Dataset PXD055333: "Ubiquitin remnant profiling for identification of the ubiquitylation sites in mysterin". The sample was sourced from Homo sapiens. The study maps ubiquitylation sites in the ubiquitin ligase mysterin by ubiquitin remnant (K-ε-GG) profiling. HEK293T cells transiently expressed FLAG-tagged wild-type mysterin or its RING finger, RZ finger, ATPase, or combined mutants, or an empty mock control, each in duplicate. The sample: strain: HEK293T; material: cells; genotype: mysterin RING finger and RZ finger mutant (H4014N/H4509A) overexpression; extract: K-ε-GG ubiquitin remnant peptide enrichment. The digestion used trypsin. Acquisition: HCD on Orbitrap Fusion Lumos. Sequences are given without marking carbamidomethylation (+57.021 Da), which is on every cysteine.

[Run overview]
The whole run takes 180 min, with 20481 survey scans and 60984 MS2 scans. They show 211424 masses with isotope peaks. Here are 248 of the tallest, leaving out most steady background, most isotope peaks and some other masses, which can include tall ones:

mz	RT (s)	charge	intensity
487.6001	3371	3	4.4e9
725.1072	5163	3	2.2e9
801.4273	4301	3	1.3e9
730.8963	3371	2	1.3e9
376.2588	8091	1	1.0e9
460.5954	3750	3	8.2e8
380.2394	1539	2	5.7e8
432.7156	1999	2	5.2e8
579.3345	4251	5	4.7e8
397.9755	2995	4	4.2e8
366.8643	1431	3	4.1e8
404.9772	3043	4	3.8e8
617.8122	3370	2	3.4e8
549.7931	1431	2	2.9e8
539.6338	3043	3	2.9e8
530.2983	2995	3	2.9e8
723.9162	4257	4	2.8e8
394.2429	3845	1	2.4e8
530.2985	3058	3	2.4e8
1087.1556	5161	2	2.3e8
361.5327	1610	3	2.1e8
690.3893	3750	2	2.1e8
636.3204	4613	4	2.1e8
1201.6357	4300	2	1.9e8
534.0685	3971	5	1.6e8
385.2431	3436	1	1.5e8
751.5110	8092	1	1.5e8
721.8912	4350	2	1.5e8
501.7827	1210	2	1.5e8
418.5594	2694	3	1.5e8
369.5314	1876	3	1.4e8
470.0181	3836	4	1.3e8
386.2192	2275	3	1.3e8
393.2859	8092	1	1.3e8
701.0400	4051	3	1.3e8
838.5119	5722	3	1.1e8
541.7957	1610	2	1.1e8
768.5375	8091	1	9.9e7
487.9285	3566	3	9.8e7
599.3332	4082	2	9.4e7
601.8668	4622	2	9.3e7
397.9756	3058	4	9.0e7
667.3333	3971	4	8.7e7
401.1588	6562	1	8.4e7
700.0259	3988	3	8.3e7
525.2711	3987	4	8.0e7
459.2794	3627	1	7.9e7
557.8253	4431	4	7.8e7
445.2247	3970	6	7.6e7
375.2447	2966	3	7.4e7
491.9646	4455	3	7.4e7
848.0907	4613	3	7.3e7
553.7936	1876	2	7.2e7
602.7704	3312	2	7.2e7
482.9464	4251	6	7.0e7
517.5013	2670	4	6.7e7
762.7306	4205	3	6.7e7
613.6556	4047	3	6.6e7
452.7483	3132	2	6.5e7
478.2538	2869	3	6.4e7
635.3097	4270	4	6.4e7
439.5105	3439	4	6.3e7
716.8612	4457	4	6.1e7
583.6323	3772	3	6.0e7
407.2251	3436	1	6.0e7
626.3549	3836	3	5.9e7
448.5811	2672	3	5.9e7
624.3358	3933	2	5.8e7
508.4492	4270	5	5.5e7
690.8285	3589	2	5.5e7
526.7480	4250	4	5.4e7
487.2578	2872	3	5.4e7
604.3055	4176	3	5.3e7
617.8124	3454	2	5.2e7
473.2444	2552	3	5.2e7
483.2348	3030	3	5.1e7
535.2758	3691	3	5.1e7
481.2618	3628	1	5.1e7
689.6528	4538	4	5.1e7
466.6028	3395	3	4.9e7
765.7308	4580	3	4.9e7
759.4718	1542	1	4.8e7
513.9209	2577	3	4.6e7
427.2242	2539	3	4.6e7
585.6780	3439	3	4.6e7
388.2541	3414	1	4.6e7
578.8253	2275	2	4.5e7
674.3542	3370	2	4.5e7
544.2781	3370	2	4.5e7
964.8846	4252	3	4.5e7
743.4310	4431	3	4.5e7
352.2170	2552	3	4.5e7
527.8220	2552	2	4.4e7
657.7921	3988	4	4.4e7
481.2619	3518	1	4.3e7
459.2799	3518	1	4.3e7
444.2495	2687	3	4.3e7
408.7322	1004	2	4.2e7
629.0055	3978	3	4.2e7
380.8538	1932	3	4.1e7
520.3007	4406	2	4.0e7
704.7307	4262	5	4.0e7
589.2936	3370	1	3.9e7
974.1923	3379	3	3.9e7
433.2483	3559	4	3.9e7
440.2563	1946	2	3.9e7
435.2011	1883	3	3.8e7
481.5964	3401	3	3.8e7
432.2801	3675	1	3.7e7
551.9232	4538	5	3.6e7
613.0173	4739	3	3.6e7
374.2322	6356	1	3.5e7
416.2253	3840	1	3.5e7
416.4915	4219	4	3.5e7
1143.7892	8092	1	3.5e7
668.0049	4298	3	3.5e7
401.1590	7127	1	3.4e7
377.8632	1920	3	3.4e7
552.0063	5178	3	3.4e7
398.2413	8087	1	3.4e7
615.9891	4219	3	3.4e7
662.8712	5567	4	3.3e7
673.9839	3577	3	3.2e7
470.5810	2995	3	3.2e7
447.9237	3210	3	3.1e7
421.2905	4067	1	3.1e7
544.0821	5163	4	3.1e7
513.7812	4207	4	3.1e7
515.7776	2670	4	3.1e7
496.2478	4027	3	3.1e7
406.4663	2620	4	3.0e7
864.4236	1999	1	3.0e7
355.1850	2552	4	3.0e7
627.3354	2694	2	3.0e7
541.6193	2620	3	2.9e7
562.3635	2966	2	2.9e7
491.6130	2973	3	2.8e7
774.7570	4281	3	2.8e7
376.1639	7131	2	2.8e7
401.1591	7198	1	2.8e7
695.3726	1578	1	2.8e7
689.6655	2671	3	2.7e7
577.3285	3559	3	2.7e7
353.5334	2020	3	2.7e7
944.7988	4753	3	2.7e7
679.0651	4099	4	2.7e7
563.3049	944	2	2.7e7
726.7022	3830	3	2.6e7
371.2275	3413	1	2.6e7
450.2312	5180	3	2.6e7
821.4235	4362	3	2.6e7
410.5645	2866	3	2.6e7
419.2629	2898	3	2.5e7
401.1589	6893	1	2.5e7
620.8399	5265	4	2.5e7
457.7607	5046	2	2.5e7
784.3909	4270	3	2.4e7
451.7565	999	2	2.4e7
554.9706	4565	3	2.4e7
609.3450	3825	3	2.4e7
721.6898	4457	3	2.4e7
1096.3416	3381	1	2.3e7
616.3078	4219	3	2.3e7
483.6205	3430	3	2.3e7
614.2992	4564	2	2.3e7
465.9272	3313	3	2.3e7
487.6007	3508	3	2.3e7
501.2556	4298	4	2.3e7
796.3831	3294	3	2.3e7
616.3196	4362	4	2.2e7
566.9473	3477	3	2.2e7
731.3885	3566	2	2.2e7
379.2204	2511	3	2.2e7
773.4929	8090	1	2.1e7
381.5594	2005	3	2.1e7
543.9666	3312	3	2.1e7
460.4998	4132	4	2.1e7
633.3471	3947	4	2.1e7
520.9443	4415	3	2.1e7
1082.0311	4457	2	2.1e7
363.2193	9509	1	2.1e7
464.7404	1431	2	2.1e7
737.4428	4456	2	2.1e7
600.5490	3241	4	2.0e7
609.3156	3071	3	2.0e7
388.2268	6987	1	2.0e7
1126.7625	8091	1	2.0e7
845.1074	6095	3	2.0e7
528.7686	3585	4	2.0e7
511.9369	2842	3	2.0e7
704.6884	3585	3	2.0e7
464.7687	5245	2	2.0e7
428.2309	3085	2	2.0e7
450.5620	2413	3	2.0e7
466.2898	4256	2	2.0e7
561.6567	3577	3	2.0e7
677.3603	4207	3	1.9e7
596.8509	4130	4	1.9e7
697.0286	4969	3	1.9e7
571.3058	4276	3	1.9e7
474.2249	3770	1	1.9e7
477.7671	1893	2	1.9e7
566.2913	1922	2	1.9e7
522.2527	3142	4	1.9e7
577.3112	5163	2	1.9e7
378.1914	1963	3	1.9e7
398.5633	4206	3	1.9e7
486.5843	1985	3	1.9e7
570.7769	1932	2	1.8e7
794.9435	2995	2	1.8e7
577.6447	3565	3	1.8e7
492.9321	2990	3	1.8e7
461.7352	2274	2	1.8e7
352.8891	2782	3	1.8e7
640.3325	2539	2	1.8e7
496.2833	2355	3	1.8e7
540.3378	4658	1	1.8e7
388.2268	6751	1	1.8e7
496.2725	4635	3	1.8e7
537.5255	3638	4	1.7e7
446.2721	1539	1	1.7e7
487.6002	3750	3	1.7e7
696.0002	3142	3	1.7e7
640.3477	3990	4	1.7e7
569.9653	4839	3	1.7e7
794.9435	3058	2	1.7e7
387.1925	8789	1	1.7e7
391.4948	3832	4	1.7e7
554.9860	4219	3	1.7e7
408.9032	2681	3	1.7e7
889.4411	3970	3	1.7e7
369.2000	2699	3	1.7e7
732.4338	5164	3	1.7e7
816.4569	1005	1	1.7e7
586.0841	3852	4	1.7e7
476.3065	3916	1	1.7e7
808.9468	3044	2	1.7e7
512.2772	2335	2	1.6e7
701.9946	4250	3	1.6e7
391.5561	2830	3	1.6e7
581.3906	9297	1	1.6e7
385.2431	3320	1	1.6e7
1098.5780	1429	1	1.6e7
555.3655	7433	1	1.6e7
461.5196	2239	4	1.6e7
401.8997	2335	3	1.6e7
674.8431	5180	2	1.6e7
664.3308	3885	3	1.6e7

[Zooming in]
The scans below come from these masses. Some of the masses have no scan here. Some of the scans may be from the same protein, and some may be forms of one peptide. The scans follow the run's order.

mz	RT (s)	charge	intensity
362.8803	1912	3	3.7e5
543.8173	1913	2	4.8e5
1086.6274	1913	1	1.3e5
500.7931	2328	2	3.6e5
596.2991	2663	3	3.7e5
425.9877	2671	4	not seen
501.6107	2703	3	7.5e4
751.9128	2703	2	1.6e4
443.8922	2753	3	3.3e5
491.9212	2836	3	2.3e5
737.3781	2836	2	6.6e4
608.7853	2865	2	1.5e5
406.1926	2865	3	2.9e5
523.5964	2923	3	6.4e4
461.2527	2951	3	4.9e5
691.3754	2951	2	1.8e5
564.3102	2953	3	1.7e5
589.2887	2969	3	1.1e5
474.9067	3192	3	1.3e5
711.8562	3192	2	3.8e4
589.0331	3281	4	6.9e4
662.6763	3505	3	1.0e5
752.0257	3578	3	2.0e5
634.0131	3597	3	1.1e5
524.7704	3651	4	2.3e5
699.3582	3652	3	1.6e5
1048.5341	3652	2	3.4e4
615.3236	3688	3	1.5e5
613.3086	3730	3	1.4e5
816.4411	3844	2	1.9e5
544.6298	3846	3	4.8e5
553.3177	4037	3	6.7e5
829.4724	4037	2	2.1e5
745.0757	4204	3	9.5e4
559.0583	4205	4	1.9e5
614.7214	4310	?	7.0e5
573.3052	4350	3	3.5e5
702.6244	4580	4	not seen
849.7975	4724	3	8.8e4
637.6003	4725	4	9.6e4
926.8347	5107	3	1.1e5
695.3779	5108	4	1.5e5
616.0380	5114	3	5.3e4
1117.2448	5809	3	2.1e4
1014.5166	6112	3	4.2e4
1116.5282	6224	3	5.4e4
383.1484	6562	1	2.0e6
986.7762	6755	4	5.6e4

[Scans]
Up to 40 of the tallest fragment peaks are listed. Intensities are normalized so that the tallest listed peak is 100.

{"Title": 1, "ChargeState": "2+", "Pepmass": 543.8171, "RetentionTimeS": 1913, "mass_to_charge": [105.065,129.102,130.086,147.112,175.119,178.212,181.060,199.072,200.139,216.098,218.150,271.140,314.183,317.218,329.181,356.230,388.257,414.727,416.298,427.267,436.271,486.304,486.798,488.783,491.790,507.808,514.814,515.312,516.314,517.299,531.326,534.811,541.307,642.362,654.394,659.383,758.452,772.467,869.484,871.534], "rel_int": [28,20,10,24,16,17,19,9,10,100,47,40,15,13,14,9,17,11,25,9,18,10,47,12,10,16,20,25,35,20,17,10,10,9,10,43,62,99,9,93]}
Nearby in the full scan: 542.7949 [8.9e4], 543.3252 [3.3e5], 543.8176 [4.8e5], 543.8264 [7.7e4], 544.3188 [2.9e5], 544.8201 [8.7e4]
Interpretation: SQLK(gg)QAVAK (confidence 0.99)
Peak identities:
- 147.112: y1
- 218.150: y2
- 317.218: y3
- 388.257: y4
- 516.314: y5
- 758.452: y6
- 871.534: y7
- 436.271: y7^2
- 216.098: b2
- 329.181: b3
- 869.484: b7
- 129.102: y1-18
- 130.086: y1-17
- 200.139: y2-18
- 491.790: y8-17^2
- 199.072: b2-17
- 534.811: p-18^2
- 356.230: internal LK(gg)
- 541.307: internal K(gg)QAV

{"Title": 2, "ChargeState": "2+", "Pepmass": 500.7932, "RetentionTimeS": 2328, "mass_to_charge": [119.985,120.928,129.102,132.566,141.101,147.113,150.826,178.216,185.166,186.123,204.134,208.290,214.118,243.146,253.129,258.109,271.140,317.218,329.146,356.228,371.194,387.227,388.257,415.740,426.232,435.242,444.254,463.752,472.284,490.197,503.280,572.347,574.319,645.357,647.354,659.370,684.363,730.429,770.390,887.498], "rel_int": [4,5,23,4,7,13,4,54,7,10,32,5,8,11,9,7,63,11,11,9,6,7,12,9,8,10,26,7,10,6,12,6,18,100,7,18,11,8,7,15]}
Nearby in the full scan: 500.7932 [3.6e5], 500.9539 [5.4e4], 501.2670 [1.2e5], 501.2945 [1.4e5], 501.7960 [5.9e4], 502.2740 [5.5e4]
Interpretation: LK(gg)AADALGK (confidence 0.99)
Peak identities:
- 147.113: y1
- 204.134: y2
- 317.218: y3
- 388.257: y4
- 503.280: y5
- 574.319: y6
- 645.357: y7
- 887.498: y8
- 444.254: y8^2
- 356.228: b2
- 684.363: b6
- 129.102: y1-18
- 186.123: y2-18
- 435.242: y8-18^2
- 258.109: internal AAD
- 329.146: internal AADA
- 371.194: internal ADAL

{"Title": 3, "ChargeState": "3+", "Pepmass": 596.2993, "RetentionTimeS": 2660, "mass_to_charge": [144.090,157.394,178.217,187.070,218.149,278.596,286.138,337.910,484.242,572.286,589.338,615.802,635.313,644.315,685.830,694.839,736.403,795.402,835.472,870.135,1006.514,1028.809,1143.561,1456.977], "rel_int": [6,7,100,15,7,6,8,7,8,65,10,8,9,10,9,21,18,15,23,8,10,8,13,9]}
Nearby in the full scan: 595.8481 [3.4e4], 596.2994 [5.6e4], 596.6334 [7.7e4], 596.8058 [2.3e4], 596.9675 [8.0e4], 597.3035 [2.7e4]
Interpretation: EGVLTGSPEQK(gg)EEAAK (confidence 0.80); or EGVLTGSPEQKEEAAK(gg) (confidence 0.05)
Peak identities (first sequence):
- 218.149: y2
- 1143.561: y9
- 572.286: y9^2
- 615.802: y10^2
- 694.839: y12^2
- 187.070: b2
- 286.138: b3
- 644.315: b7
- 635.313: y11-18^2
- 685.830: y12-18^2

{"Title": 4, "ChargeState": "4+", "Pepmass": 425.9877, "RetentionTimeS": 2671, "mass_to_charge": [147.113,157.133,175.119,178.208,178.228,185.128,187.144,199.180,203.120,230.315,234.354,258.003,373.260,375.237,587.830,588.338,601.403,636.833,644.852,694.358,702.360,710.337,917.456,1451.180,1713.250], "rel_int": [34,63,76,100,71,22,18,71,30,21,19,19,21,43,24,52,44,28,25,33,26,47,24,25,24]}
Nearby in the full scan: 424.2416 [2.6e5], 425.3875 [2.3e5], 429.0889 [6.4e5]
Interpretation: ALLDNTK(gg)DKNTVVR (confidence 0.50); or ALLDNTKDK(gg)NTVVR (confidence 0.45)
Peak identities (first sequence):
- 175.119: y1
- 373.260: y3
- 588.338: y5
- 587.830: y9^2
- 644.852: y10^2
- 702.360: y11^2
- 185.128: b2
- 157.133: a2

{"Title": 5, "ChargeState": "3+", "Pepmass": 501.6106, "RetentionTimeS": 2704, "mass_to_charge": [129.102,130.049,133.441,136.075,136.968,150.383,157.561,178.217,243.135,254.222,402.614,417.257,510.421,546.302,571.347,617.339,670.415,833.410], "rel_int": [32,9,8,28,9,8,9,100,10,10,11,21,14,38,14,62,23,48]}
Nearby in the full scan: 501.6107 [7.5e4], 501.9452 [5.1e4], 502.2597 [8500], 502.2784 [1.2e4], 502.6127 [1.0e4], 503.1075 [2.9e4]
Interpretation: KIEISVSEAEK(gg)R (confidence 0.90)
Peak identities:
- 417.257: y2
- 546.302: y3
- 617.339: y4
- 833.410: y6
- 571.347: b5
- 670.415: b6
- 243.135: internal IE

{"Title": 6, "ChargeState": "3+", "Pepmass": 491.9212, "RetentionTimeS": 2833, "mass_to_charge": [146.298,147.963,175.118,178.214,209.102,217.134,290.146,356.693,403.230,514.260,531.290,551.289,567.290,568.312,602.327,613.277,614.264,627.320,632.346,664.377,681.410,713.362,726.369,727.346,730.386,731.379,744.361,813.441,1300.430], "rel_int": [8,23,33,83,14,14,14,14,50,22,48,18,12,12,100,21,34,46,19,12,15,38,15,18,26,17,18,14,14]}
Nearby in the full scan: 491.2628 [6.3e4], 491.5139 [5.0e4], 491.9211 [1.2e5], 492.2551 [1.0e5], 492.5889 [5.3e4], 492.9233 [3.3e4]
Interpretation: QK(gg)EMLQAQLDR (confidence 0.99)
Peak identities:
- 175.118: y1
- 290.146: y2
- 403.230: y3
- 531.290: y4
- 602.327: y5
- 730.386: y6
- 514.260: y4-17
- 713.362: y6-17
- 356.693: y6-18^2
- 613.277: b4-18
- 614.264: b4-17
- 727.346: b5-17

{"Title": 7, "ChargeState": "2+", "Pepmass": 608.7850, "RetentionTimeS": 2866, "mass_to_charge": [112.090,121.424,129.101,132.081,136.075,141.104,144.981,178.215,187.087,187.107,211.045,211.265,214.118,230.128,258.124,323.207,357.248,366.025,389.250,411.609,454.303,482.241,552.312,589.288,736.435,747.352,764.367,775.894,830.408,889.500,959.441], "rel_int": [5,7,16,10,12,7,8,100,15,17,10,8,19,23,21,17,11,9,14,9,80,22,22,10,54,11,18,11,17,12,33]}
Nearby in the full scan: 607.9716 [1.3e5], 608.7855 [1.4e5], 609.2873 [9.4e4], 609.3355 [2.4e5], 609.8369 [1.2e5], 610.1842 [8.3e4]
Interpretation: AWEDYYK(gg)K (confidence 0.98)
Peak identities:
- 389.250: y2
- 552.312: y3
- 830.408: y5
- 959.441: y6
- 258.124: b2
- 129.101: y1-18
- 230.128: a2
- 136.075: immonium Y

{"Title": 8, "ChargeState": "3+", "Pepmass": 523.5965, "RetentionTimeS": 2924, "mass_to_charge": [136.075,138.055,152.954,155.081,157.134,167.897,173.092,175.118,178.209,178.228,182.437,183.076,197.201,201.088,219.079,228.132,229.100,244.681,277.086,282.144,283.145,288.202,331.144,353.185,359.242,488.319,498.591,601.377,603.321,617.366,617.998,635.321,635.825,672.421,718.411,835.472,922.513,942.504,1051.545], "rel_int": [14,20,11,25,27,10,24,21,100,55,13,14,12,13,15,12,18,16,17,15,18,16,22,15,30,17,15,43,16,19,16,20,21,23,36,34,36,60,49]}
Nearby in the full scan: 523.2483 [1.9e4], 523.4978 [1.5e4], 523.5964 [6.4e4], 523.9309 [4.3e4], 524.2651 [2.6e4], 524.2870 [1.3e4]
Interpretation: EAVAM(ox)ESYAK(gg)ALR (confidence 0.99)
Peak identities:
- 175.118: y1
- 288.202: y2
- 359.242: y3
- 601.377: y4
- 672.421: y5
- 835.472: y6
- 922.513: y7
- 1051.545: y8
- 635.321: y10^2
- 201.088: b2
- 603.321: y10-64^2
- 183.076: b2-18
- 282.144: b3-18
- 353.185: b4-18
- 173.092: a2
- 136.075: immonium Y
- 635.825: y10^2 iso1

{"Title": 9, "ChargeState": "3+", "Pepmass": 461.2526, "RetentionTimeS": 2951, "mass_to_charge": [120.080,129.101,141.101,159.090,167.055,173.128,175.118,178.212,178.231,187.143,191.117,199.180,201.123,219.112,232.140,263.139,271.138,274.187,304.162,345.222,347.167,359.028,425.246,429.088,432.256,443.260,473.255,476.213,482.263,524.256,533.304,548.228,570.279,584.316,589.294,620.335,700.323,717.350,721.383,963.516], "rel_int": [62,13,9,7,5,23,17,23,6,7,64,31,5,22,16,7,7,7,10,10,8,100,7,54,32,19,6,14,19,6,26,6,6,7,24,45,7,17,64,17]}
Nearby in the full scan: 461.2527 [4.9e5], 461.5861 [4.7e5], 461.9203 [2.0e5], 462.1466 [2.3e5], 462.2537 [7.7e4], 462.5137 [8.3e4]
Interpretation: AFSLK(gg)TSTSAVR (confidence 0.99)
Peak identities:
- 175.118: y1
- 274.187: y2
- 345.222: y3
- 432.256: y4
- 533.304: y5
- 620.335: y6
- 721.383: y7
- 963.516: y8
- 482.263: y8^2
- 219.112: b2
- 473.255: y8-18^2
- 191.117: a2
- 173.128: internal SL-28
- 201.123: internal SL
- 425.246: internal SLK(gg)-18
- 443.260: internal SLK(gg)
- 120.080: immonium F

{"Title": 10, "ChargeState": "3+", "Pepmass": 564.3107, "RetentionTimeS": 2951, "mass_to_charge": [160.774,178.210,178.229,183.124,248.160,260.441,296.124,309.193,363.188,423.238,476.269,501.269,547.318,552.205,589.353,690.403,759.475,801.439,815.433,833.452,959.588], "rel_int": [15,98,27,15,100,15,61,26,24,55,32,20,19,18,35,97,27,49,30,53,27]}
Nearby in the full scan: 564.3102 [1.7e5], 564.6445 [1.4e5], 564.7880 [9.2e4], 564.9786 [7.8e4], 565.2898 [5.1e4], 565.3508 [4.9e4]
Interpretation: K(gg)TQKCLQTLLDTK (confidence 0.65); or KTQK(gg)CLQTLLDTK (confidence 0.20)
Peak identities (first sequence):
- 248.160: y2
- 363.188: y3
- 476.269: y4
- 589.353: y5
- 690.403: y6
- 501.269: b7^2
- 801.439: y7-17

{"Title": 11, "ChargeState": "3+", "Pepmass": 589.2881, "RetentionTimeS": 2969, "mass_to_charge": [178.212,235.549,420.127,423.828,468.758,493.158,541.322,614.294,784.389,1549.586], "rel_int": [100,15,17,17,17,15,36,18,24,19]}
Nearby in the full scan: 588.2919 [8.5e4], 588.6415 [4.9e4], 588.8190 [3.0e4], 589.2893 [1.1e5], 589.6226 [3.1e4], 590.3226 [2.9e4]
Interpretation: GSFGEVYK(gg)GIDNHTK (confidence 0.60)
Peak identities:
- 614.294: y5
- 784.389: y7

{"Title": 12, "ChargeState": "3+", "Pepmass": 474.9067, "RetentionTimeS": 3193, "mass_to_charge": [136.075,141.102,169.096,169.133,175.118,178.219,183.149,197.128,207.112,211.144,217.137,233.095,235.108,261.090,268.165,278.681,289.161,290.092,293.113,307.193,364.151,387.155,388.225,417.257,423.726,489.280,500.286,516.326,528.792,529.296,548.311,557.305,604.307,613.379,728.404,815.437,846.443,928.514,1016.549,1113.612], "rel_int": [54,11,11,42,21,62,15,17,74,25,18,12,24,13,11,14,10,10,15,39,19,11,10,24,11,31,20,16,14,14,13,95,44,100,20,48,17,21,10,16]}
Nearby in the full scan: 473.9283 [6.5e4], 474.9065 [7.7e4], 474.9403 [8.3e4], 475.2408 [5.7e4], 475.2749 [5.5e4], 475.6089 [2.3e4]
Interpretation: AYEMLSDPVK(gg)R (confidence 0.99)
Peak identities:
- 175.118: y1
- 417.257: y2
- 516.326: y3
- 613.379: y4
- 307.193: y4^2
- 728.404: y5
- 815.437: y6
- 928.514: y7
- 235.108: b2
- 364.151: b3
- 207.112: a2
- 169.133: internal PV-28
- 197.128: internal PV
- 233.095: internal EM-28
- 261.090: internal EM
- 293.113: internal YE
- 136.075: immonium Y

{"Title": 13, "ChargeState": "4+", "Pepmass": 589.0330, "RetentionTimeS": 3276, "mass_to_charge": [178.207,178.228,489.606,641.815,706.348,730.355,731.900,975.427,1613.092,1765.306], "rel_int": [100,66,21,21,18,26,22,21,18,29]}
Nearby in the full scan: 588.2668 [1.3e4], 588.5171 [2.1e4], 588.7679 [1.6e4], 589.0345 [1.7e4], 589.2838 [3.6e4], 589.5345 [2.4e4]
Interpretation: TSEATK(gg)MHAPPINMESVHMK (confidence 0.60)
Peak identities:
- 730.355: y6
- 975.427: y8
- 641.815: y11^2

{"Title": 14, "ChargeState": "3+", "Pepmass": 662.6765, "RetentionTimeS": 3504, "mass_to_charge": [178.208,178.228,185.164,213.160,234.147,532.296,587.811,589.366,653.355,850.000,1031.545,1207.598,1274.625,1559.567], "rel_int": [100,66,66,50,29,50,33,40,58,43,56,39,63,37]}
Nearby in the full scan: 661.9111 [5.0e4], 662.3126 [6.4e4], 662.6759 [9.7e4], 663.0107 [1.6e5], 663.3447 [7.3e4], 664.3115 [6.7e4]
Interpretation: VLEEQINEGEQQLK(gg)SK (confidence 0.90)
Peak identities:
- 234.147: y2
- 589.366: y4
- 1031.545: y8
- 1274.625: y10
- 213.160: b2
- 185.164: a2

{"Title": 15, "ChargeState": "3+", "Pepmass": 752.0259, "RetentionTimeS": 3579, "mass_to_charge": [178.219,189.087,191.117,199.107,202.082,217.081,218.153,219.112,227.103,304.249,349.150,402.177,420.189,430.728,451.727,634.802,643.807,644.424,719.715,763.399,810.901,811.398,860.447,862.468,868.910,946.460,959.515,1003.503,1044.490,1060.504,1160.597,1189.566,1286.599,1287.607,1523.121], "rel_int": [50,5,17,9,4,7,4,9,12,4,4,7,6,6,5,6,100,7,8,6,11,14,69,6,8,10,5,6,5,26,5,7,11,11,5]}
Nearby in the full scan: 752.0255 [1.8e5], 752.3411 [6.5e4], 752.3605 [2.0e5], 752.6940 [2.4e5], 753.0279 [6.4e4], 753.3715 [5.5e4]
Interpretation: AFNSVDPTFDNSVPSK(gg)SEAK (confidence 0.90)
Peak identities:
- 218.153: y2
- 763.399: y6
- 860.447: y7
- 430.728: y7^2
- 959.515: y8
- 1160.597: y10
- 810.901: y14^2
- 219.112: b2
- 420.189: b4
- 402.177: b4-18
- 191.117: a2
- 349.150: internal FNS
- 811.398: y14^2 iso1

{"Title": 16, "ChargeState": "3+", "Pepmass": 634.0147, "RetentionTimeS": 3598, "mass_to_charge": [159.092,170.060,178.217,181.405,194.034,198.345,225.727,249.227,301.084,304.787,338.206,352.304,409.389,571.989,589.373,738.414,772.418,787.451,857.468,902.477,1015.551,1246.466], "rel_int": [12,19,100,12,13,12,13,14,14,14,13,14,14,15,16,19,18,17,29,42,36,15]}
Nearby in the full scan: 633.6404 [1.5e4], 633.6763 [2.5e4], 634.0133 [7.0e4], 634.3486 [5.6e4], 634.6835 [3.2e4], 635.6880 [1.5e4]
Interpretation: DLKPANVFLDGK(gg)QNVK (confidence 0.75); or DLKPANVFLDGKQNVK(gg) (confidence 0.10)
Peak identities (first sequence):
- 787.451: y6
- 902.477: y7
- 1015.551: y8
- 772.418: y13^2
- 738.414: b7

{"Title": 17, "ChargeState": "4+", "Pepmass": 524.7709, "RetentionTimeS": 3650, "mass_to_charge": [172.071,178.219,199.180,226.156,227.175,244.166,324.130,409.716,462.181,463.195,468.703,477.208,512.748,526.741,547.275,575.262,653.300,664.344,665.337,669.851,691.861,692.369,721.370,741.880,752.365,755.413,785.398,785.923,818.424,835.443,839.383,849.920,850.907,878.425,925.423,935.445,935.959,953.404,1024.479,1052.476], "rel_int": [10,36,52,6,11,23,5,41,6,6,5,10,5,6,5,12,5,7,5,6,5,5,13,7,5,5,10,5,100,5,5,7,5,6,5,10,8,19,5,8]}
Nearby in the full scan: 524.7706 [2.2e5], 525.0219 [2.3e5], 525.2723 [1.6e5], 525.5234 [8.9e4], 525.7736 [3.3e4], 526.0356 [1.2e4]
Interpretation: LIGNESK(gg)GEHVPGFCLPK (confidence 0.90)
Peak identities:
- 244.166: y2
- 664.344: y5
- 721.370: y6
- 818.424: y7
- 409.716: y7^2
- 741.880: y12^2
- 785.398: y13^2
- 849.920: y14^2
- 935.445: y16^2
- 227.175: b2
- 226.156: y2-18
- 199.180: a2
- 172.071: internal GN
- 324.130: internal GEH
- 462.181: internal PGFC
- 575.262: internal PGFCL

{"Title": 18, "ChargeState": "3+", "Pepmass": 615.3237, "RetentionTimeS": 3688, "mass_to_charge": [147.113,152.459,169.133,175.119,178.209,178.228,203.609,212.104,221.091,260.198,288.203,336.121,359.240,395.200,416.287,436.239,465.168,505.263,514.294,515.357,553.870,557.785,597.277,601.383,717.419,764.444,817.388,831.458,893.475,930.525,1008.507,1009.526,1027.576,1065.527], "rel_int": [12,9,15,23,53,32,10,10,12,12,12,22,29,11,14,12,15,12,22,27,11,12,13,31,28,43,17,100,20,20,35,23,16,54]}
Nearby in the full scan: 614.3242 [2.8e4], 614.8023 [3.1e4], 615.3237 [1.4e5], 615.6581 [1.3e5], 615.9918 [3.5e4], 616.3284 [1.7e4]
Interpretation: NPEK(gg)SFPVNSDVGVLK (confidence 0.99)
Peak identities:
- 147.113: y1
- 260.198: y2
- 416.287: y4
- 515.357: y5
- 717.419: y7
- 831.458: y8
- 930.525: y9
- 1027.576: y10
- 514.294: y10^2
- 212.104: b2
- 817.388: b6

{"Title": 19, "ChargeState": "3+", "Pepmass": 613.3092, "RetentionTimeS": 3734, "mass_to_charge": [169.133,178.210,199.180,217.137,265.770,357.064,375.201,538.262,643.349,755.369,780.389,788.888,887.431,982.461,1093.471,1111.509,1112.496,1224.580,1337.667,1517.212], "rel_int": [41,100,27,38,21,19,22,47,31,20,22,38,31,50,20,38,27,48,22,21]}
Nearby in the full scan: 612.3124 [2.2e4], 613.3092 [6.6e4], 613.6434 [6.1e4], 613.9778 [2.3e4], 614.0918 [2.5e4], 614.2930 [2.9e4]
Interpretation: LMQQLLESDK(gg)YAER (confidence 0.99)
Peak identities:
- 375.201: y3
- 538.262: y4
- 780.389: y5
- 982.461: y7
- 1111.509: y8
- 1224.580: y9
- 1337.667: y10
- 1093.471: y8-18
- 788.888: y12-17^2
- 217.137: a2

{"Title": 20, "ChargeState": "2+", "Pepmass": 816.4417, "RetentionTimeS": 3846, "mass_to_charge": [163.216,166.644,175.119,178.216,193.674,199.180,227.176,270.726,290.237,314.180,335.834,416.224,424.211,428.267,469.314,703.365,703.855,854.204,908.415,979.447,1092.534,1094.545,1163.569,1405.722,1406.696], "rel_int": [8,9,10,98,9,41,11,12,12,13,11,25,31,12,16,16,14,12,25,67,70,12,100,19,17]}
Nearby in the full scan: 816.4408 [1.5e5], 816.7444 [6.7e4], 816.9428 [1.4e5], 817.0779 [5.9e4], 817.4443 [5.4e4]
Interpretation: ILK(gg)ALADENEFVR (confidence 0.99)
Peak identities:
- 175.119: y1
- 908.415: y7
- 979.447: y8
- 1092.534: y9
- 1163.569: y10
- 1405.722: y11
- 703.365: y11^2
- 227.176: b2
- 469.314: b3
- 199.180: a2

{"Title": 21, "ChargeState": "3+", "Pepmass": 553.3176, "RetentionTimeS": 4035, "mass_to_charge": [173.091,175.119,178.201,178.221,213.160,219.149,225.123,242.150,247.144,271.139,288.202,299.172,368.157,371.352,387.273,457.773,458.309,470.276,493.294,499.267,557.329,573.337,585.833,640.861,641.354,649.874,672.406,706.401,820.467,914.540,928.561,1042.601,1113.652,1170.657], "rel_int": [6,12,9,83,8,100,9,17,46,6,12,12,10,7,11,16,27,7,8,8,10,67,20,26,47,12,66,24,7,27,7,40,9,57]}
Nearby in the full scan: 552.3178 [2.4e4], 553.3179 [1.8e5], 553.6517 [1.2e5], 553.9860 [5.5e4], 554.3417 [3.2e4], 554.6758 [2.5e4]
Interpretation: FVIQGAGAK(gg)VDAVIR (confidence 0.99)
Peak identities:
- 175.119: y1
- 288.202: y2
- 387.273: y3
- 458.309: y4
- 573.337: y5
- 672.406: y6
- 914.540: y7
- 457.773: y7^2
- 493.294: y8^2
- 1042.601: y9
- 1113.652: y10
- 557.329: y10^2
- 1170.657: y11
- 585.833: y11^2
- 706.401: y13^2
- 247.144: b2
- 640.861: y12-18^2
- 641.354: y12-17^2
- 470.276: b4-18
- 219.149: a2
- 213.160: internal VI
- 242.150: internal IQ
- 299.172: internal IQG

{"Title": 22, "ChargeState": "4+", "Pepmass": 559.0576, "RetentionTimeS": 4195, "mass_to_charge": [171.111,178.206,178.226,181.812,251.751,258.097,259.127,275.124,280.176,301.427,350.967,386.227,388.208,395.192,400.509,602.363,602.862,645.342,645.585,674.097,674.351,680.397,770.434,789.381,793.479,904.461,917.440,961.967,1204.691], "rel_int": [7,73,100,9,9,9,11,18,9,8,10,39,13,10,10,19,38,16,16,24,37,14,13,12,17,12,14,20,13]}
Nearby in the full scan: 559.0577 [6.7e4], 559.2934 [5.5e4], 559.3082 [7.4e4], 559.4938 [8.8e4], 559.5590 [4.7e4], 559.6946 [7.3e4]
Interpretation: HHIETGGGQLPAK(gg)LSSLFVK (confidence 0.90)
Peak identities:
- 680.397: y6
- 793.479: y7
- 602.363: y10^2
- 275.124: b2
- 388.208: b3
- 259.127: b4^2
- 395.192: b8^2
- 917.440: b9

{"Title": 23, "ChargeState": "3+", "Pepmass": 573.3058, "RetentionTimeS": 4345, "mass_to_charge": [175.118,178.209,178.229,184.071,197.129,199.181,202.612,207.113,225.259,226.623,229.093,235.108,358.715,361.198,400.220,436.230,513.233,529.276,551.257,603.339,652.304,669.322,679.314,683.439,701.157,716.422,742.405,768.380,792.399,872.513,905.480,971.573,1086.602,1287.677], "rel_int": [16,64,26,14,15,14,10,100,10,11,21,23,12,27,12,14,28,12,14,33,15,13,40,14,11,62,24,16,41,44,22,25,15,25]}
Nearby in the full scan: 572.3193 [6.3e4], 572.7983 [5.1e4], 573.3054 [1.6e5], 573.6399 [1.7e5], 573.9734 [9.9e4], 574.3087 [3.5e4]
Interpretation: SFPVNSDVGVLK(gg)WR (confidence 0.99)
Peak identities:
- 175.118: y1
- 361.198: y2
- 603.339: y3
- 716.422: y4
- 358.715: y4^2
- 872.513: y6
- 971.573: y7
- 1086.602: y8
- 1287.677: y10
- 742.405: y12^2
- 235.108: b2
- 207.113: a2
- 197.129: internal PV
- 513.233: internal PVNSD

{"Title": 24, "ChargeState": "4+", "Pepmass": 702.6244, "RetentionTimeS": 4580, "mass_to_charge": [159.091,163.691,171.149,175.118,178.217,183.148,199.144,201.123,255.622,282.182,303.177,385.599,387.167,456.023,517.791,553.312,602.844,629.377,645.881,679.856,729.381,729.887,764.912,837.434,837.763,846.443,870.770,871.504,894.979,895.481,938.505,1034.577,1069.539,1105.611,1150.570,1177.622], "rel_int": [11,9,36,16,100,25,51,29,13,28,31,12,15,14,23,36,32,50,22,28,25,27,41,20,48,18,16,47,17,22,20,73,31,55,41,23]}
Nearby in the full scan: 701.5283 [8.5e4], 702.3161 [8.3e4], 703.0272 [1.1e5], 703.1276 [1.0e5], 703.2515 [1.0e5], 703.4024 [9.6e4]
Interpretation: VVVPIYCTSFLAVEEDK(gg)QQKIAR (confidence 0.45); or VVVPIYCTSFLAVEEDKQQK(gg)IAR (confidence 0.45)
Peak identities (first sequence):
- 175.118: y1
- 679.856: y10^2
- 729.381: y11^2
- 764.912: y12^2
- 894.979: y14^2
- 938.505: y15^2
- 1150.570: y18^2
- 837.434: y20^3
- 199.144: b2
- 171.149: a2
- 729.887: y11^2 iso1
- 837.763: y20^3 iso1
- 895.481: y14^2 iso1

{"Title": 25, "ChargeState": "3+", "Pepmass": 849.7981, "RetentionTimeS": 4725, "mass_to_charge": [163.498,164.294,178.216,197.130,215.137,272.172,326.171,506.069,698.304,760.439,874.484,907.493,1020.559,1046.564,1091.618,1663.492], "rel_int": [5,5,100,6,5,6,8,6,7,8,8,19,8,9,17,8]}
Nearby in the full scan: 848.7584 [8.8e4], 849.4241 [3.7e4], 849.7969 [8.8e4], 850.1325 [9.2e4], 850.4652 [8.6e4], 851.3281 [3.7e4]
Interpretation: LTELTK(gg)SINDNIAIFTEVQKR (confidence 0.90)
Peak identities:
- 760.439: y6
- 907.493: y7
- 1091.618: y9
- 874.484: y15^2
- 215.137: b2
- 197.130: b2-18
- 326.171: b3-18

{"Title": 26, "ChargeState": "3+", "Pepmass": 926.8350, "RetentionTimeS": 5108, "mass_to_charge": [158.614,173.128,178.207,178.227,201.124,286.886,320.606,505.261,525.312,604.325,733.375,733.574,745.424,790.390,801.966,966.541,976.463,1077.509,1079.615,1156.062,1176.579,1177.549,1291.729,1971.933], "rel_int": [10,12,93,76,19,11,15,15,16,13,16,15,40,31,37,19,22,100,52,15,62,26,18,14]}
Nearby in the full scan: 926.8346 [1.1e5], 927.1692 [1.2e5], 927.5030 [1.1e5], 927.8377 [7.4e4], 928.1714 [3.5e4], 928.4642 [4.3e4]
Interpretation: TVLSSHK(gg)VLPLEALVTDAGEVTEAGK (confidence 0.90)
Peak identities:
- 505.261: y5
- 604.325: y6
- 733.375: y7
- 790.390: y8
- 976.463: y10
- 1077.509: y11
- 1176.579: y12
- 201.124: b2
- 966.541: b8
- 1079.615: b9
- 745.424: b13^2
- 801.966: b14^2
- 173.128: a2

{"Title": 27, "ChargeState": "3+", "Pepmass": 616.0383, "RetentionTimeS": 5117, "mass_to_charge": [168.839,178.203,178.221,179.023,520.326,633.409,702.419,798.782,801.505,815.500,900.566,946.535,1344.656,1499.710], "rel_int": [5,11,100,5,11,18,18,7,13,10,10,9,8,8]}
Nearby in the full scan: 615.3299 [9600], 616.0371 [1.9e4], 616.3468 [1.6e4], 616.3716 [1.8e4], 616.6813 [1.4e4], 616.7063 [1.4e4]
Interpretation: HLGVILPAVMLALK(gg)EK (confidence 0.90)
Peak identities:
- 702.419: y5
- 815.500: y6
- 946.535: y7
- 520.326: b5
- 633.409: b6
- 801.505: b8
- 900.566: b9

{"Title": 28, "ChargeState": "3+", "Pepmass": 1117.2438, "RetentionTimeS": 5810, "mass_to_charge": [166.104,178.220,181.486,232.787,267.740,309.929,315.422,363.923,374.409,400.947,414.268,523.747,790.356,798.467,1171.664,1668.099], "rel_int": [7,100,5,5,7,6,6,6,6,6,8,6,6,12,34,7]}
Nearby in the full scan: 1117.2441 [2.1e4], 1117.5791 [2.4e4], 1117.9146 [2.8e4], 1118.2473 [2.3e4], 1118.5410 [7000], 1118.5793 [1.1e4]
Interpretation: MAAQIIGNMYSLTDQK(gg)DLAPYLPSVTPGLK (confidence 0.60)
Peak identities:
- 414.268: y4
- 798.467: y8
- 1171.664: y11

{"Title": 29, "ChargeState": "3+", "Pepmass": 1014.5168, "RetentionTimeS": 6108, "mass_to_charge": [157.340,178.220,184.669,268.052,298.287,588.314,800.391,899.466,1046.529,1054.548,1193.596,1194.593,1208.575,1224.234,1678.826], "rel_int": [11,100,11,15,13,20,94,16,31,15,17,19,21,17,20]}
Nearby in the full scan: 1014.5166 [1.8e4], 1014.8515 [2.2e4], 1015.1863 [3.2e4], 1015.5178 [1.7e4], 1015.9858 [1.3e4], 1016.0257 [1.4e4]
Interpretation: LSQYLDSSQVK(gg)PLFQFFVPDALNDR (confidence 0.90)
Peak identities:
- 588.314: y5
- 800.391: y7
- 899.466: y8
- 1046.529: y9
- 1193.596: y10
- 1194.593: y10 iso1

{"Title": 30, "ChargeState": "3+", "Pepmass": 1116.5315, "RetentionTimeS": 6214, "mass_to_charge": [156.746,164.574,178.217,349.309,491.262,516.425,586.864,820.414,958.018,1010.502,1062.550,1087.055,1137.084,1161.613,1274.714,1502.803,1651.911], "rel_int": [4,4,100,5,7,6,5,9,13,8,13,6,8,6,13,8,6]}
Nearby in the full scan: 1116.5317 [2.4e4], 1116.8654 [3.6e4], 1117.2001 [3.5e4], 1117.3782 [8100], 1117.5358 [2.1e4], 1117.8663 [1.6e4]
Interpretation: (ac)-MEPNDSTSTAVEEPDSLEVLVK(gg)TLDSQTR (confidence 0.90)
Peak identities:
- 491.262: y4
- 820.414: y7
- 1062.550: y8
- 1161.613: y9
- 1274.714: y10
- 1502.803: y12
- 958.018: y16^2
- 1087.055: y18^2

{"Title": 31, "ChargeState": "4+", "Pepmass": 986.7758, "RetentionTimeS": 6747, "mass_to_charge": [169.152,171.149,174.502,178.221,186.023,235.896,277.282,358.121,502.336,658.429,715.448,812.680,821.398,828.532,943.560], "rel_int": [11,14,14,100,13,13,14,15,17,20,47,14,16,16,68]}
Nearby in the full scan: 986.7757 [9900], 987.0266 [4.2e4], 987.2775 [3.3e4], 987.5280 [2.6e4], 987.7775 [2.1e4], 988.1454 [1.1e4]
Interpretation: HHIETGGGQLPAK(gg)LSSLFVKCLQNPSSDIRLVAEK (confidence 0.30); or HHIETGGGQLPAKLSSLFVK(gg)CLQNPSSDIRLVAEK (confidence 0.30)
Peak identities (first sequence):
- 715.448: y6
- 828.532: y7
- 943.560: y8

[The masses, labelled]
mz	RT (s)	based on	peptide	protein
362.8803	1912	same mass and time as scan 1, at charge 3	SQLK(gg)QAVAK	PSMD12
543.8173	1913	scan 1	SQLK(gg)QAVAK	PSMD12
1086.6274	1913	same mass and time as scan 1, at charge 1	SQLK(gg)QAVAK	PSMD12
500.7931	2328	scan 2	LK(gg)AADALGK	GCN1
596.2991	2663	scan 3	EGVLTGSPEQK(gg)EEAAK (site uncertain)	GCN1
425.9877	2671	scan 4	ALLDNTK(gg)DKNTVVR (site uncertain)	GCN1
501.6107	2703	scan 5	KIEISVSEAEK(gg)R	SNX4
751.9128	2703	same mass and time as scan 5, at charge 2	KIEISVSEAEK(gg)R	SNX4
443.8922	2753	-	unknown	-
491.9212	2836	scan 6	QK(gg)EMLQAQLDR	GCN1
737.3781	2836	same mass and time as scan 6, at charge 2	QK(gg)EMLQAQLDR	GCN1
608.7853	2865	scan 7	AWEDYYK(gg)K	FUBP3
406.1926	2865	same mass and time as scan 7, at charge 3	AWEDYYK(gg)K	FUBP3
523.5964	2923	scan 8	EAVAM(ox)ESYAK(gg)ALR	CCT2
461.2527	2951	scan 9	AFSLK(gg)TSTSAVR	GCN1
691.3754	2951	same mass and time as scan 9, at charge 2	AFSLK(gg)TSTSAVR	GCN1
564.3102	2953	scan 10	K(gg)TQKCLQTLLDTK (site uncertain)	GCN1
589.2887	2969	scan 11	GSFGEVYK(gg)GIDNHTK (uncertain)	STK25, if the peptide is right
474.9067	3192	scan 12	AYEMLSDPVK(gg)R	DNAJC2
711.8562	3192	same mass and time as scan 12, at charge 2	AYEMLSDPVK(gg)R	DNAJC2
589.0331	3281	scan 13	TSEATK(gg)MHAPPINMESVHMK (uncertain)	ARCN1, if the peptide is right
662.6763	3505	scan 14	VLEEQINEGEQQLK(gg)SK	SNX4
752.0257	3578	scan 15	AFNSVDPTFDNSVPSK(gg)SEAK	DNAJC2
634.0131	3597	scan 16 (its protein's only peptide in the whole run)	DLKPANVFLDGK(gg)QNVK (site uncertain)	NEK2 (rests on one peptide)
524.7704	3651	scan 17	LIGNESK(gg)GEHVPGFCLPK	GCN1
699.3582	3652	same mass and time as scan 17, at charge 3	LIGNESK(gg)GEHVPGFCLPK	GCN1
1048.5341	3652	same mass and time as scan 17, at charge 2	LIGNESK(gg)GEHVPGFCLPK	GCN1
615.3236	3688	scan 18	NPEK(gg)SFPVNSDVGVLK	ARCN1
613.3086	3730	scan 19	LMQQLLESDK(gg)YAER	GCN1
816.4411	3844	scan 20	ILK(gg)ALADENEFVR	GCN1
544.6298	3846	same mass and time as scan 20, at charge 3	ILK(gg)ALADENEFVR	GCN1
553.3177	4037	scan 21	FVIQGAGAK(gg)VDAVIR	GCN1
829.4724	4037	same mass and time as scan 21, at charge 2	FVIQGAGAK(gg)VDAVIR	GCN1
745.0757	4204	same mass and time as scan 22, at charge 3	HHIETGGGQLPAK(gg)LSSLFVK	GCN1
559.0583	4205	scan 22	HHIETGGGQLPAK(gg)LSSLFVK	GCN1
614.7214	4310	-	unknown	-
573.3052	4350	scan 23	SFPVNSDVGVLK(gg)WR	ARCN1
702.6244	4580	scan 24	VVVPIYCTSFLAVEEDK(gg)QQKIAR (site uncertain)	CHERP
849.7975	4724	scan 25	LTELTK(gg)SINDNIAIFTEVQKR	CKAP4
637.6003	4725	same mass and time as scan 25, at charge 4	LTELTK(gg)SINDNIAIFTEVQKR	CKAP4
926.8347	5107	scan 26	TVLSSHK(gg)VLPLEALVTDAGEVTEAGK	GCN1
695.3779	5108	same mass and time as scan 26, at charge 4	TVLSSHK(gg)VLPLEALVTDAGEVTEAGK	GCN1
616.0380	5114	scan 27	HLGVILPAVMLALK(gg)EK	GCN1
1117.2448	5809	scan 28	MAAQIIGNMYSLTDQK(gg)DLAPYLPSVTPGLK (uncertain)	GCN1, if the peptide is right
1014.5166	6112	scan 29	LSQYLDSSQVK(gg)PLFQFFVPDALNDR	GCN1
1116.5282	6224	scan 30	(ac)-MEPNDSTSTAVEEPDSLEVLVK(gg)TLDSQTR	BAG6
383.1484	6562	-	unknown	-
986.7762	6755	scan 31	HHIETGGGQLPAK(gg)LSSLFVKCLQNPSSDIRLVAEK (only a guess)	GCN1, if the peptide is right

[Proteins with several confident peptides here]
- Scans 2, 3, 4, 6, 9, 10, 17, 19, 20, 21, 22, 26, 27 and 29: 14 peptides of Stalled ribosome sensor GCN1 (GCN1, Q92616). These scans cover residues 432-443, 610-635, 830-840, 1244-1268, 1381-1394, 1591-1603, 1782-1794, 2108-2123, 2241-2258, 2270-2285, 2365-2373, 2410-2424, 2538-2557 and 2596-2609 of its 2671 residues. Scans 28 and 31 may belong here too.
- Scans 5 and 14: 2 peptides of Sorting nexin-4 (SNX4, O95219). These scans cover residues 57-68 and 377-392 of its 450 residues.
- Scans 12 and 15: 2 peptides of DnaJ homolog subfamily C member 2 (DNAJC2, Q99543). These scans cover residues 144-154 and 156-175 of its 621 residues.
- Scans 18 and 23: 2 peptides of Coatomer subunit delta (ARCN1, P48444). These scans cover residues 348-365 of its 511 residues. Scan 13 may belong here too.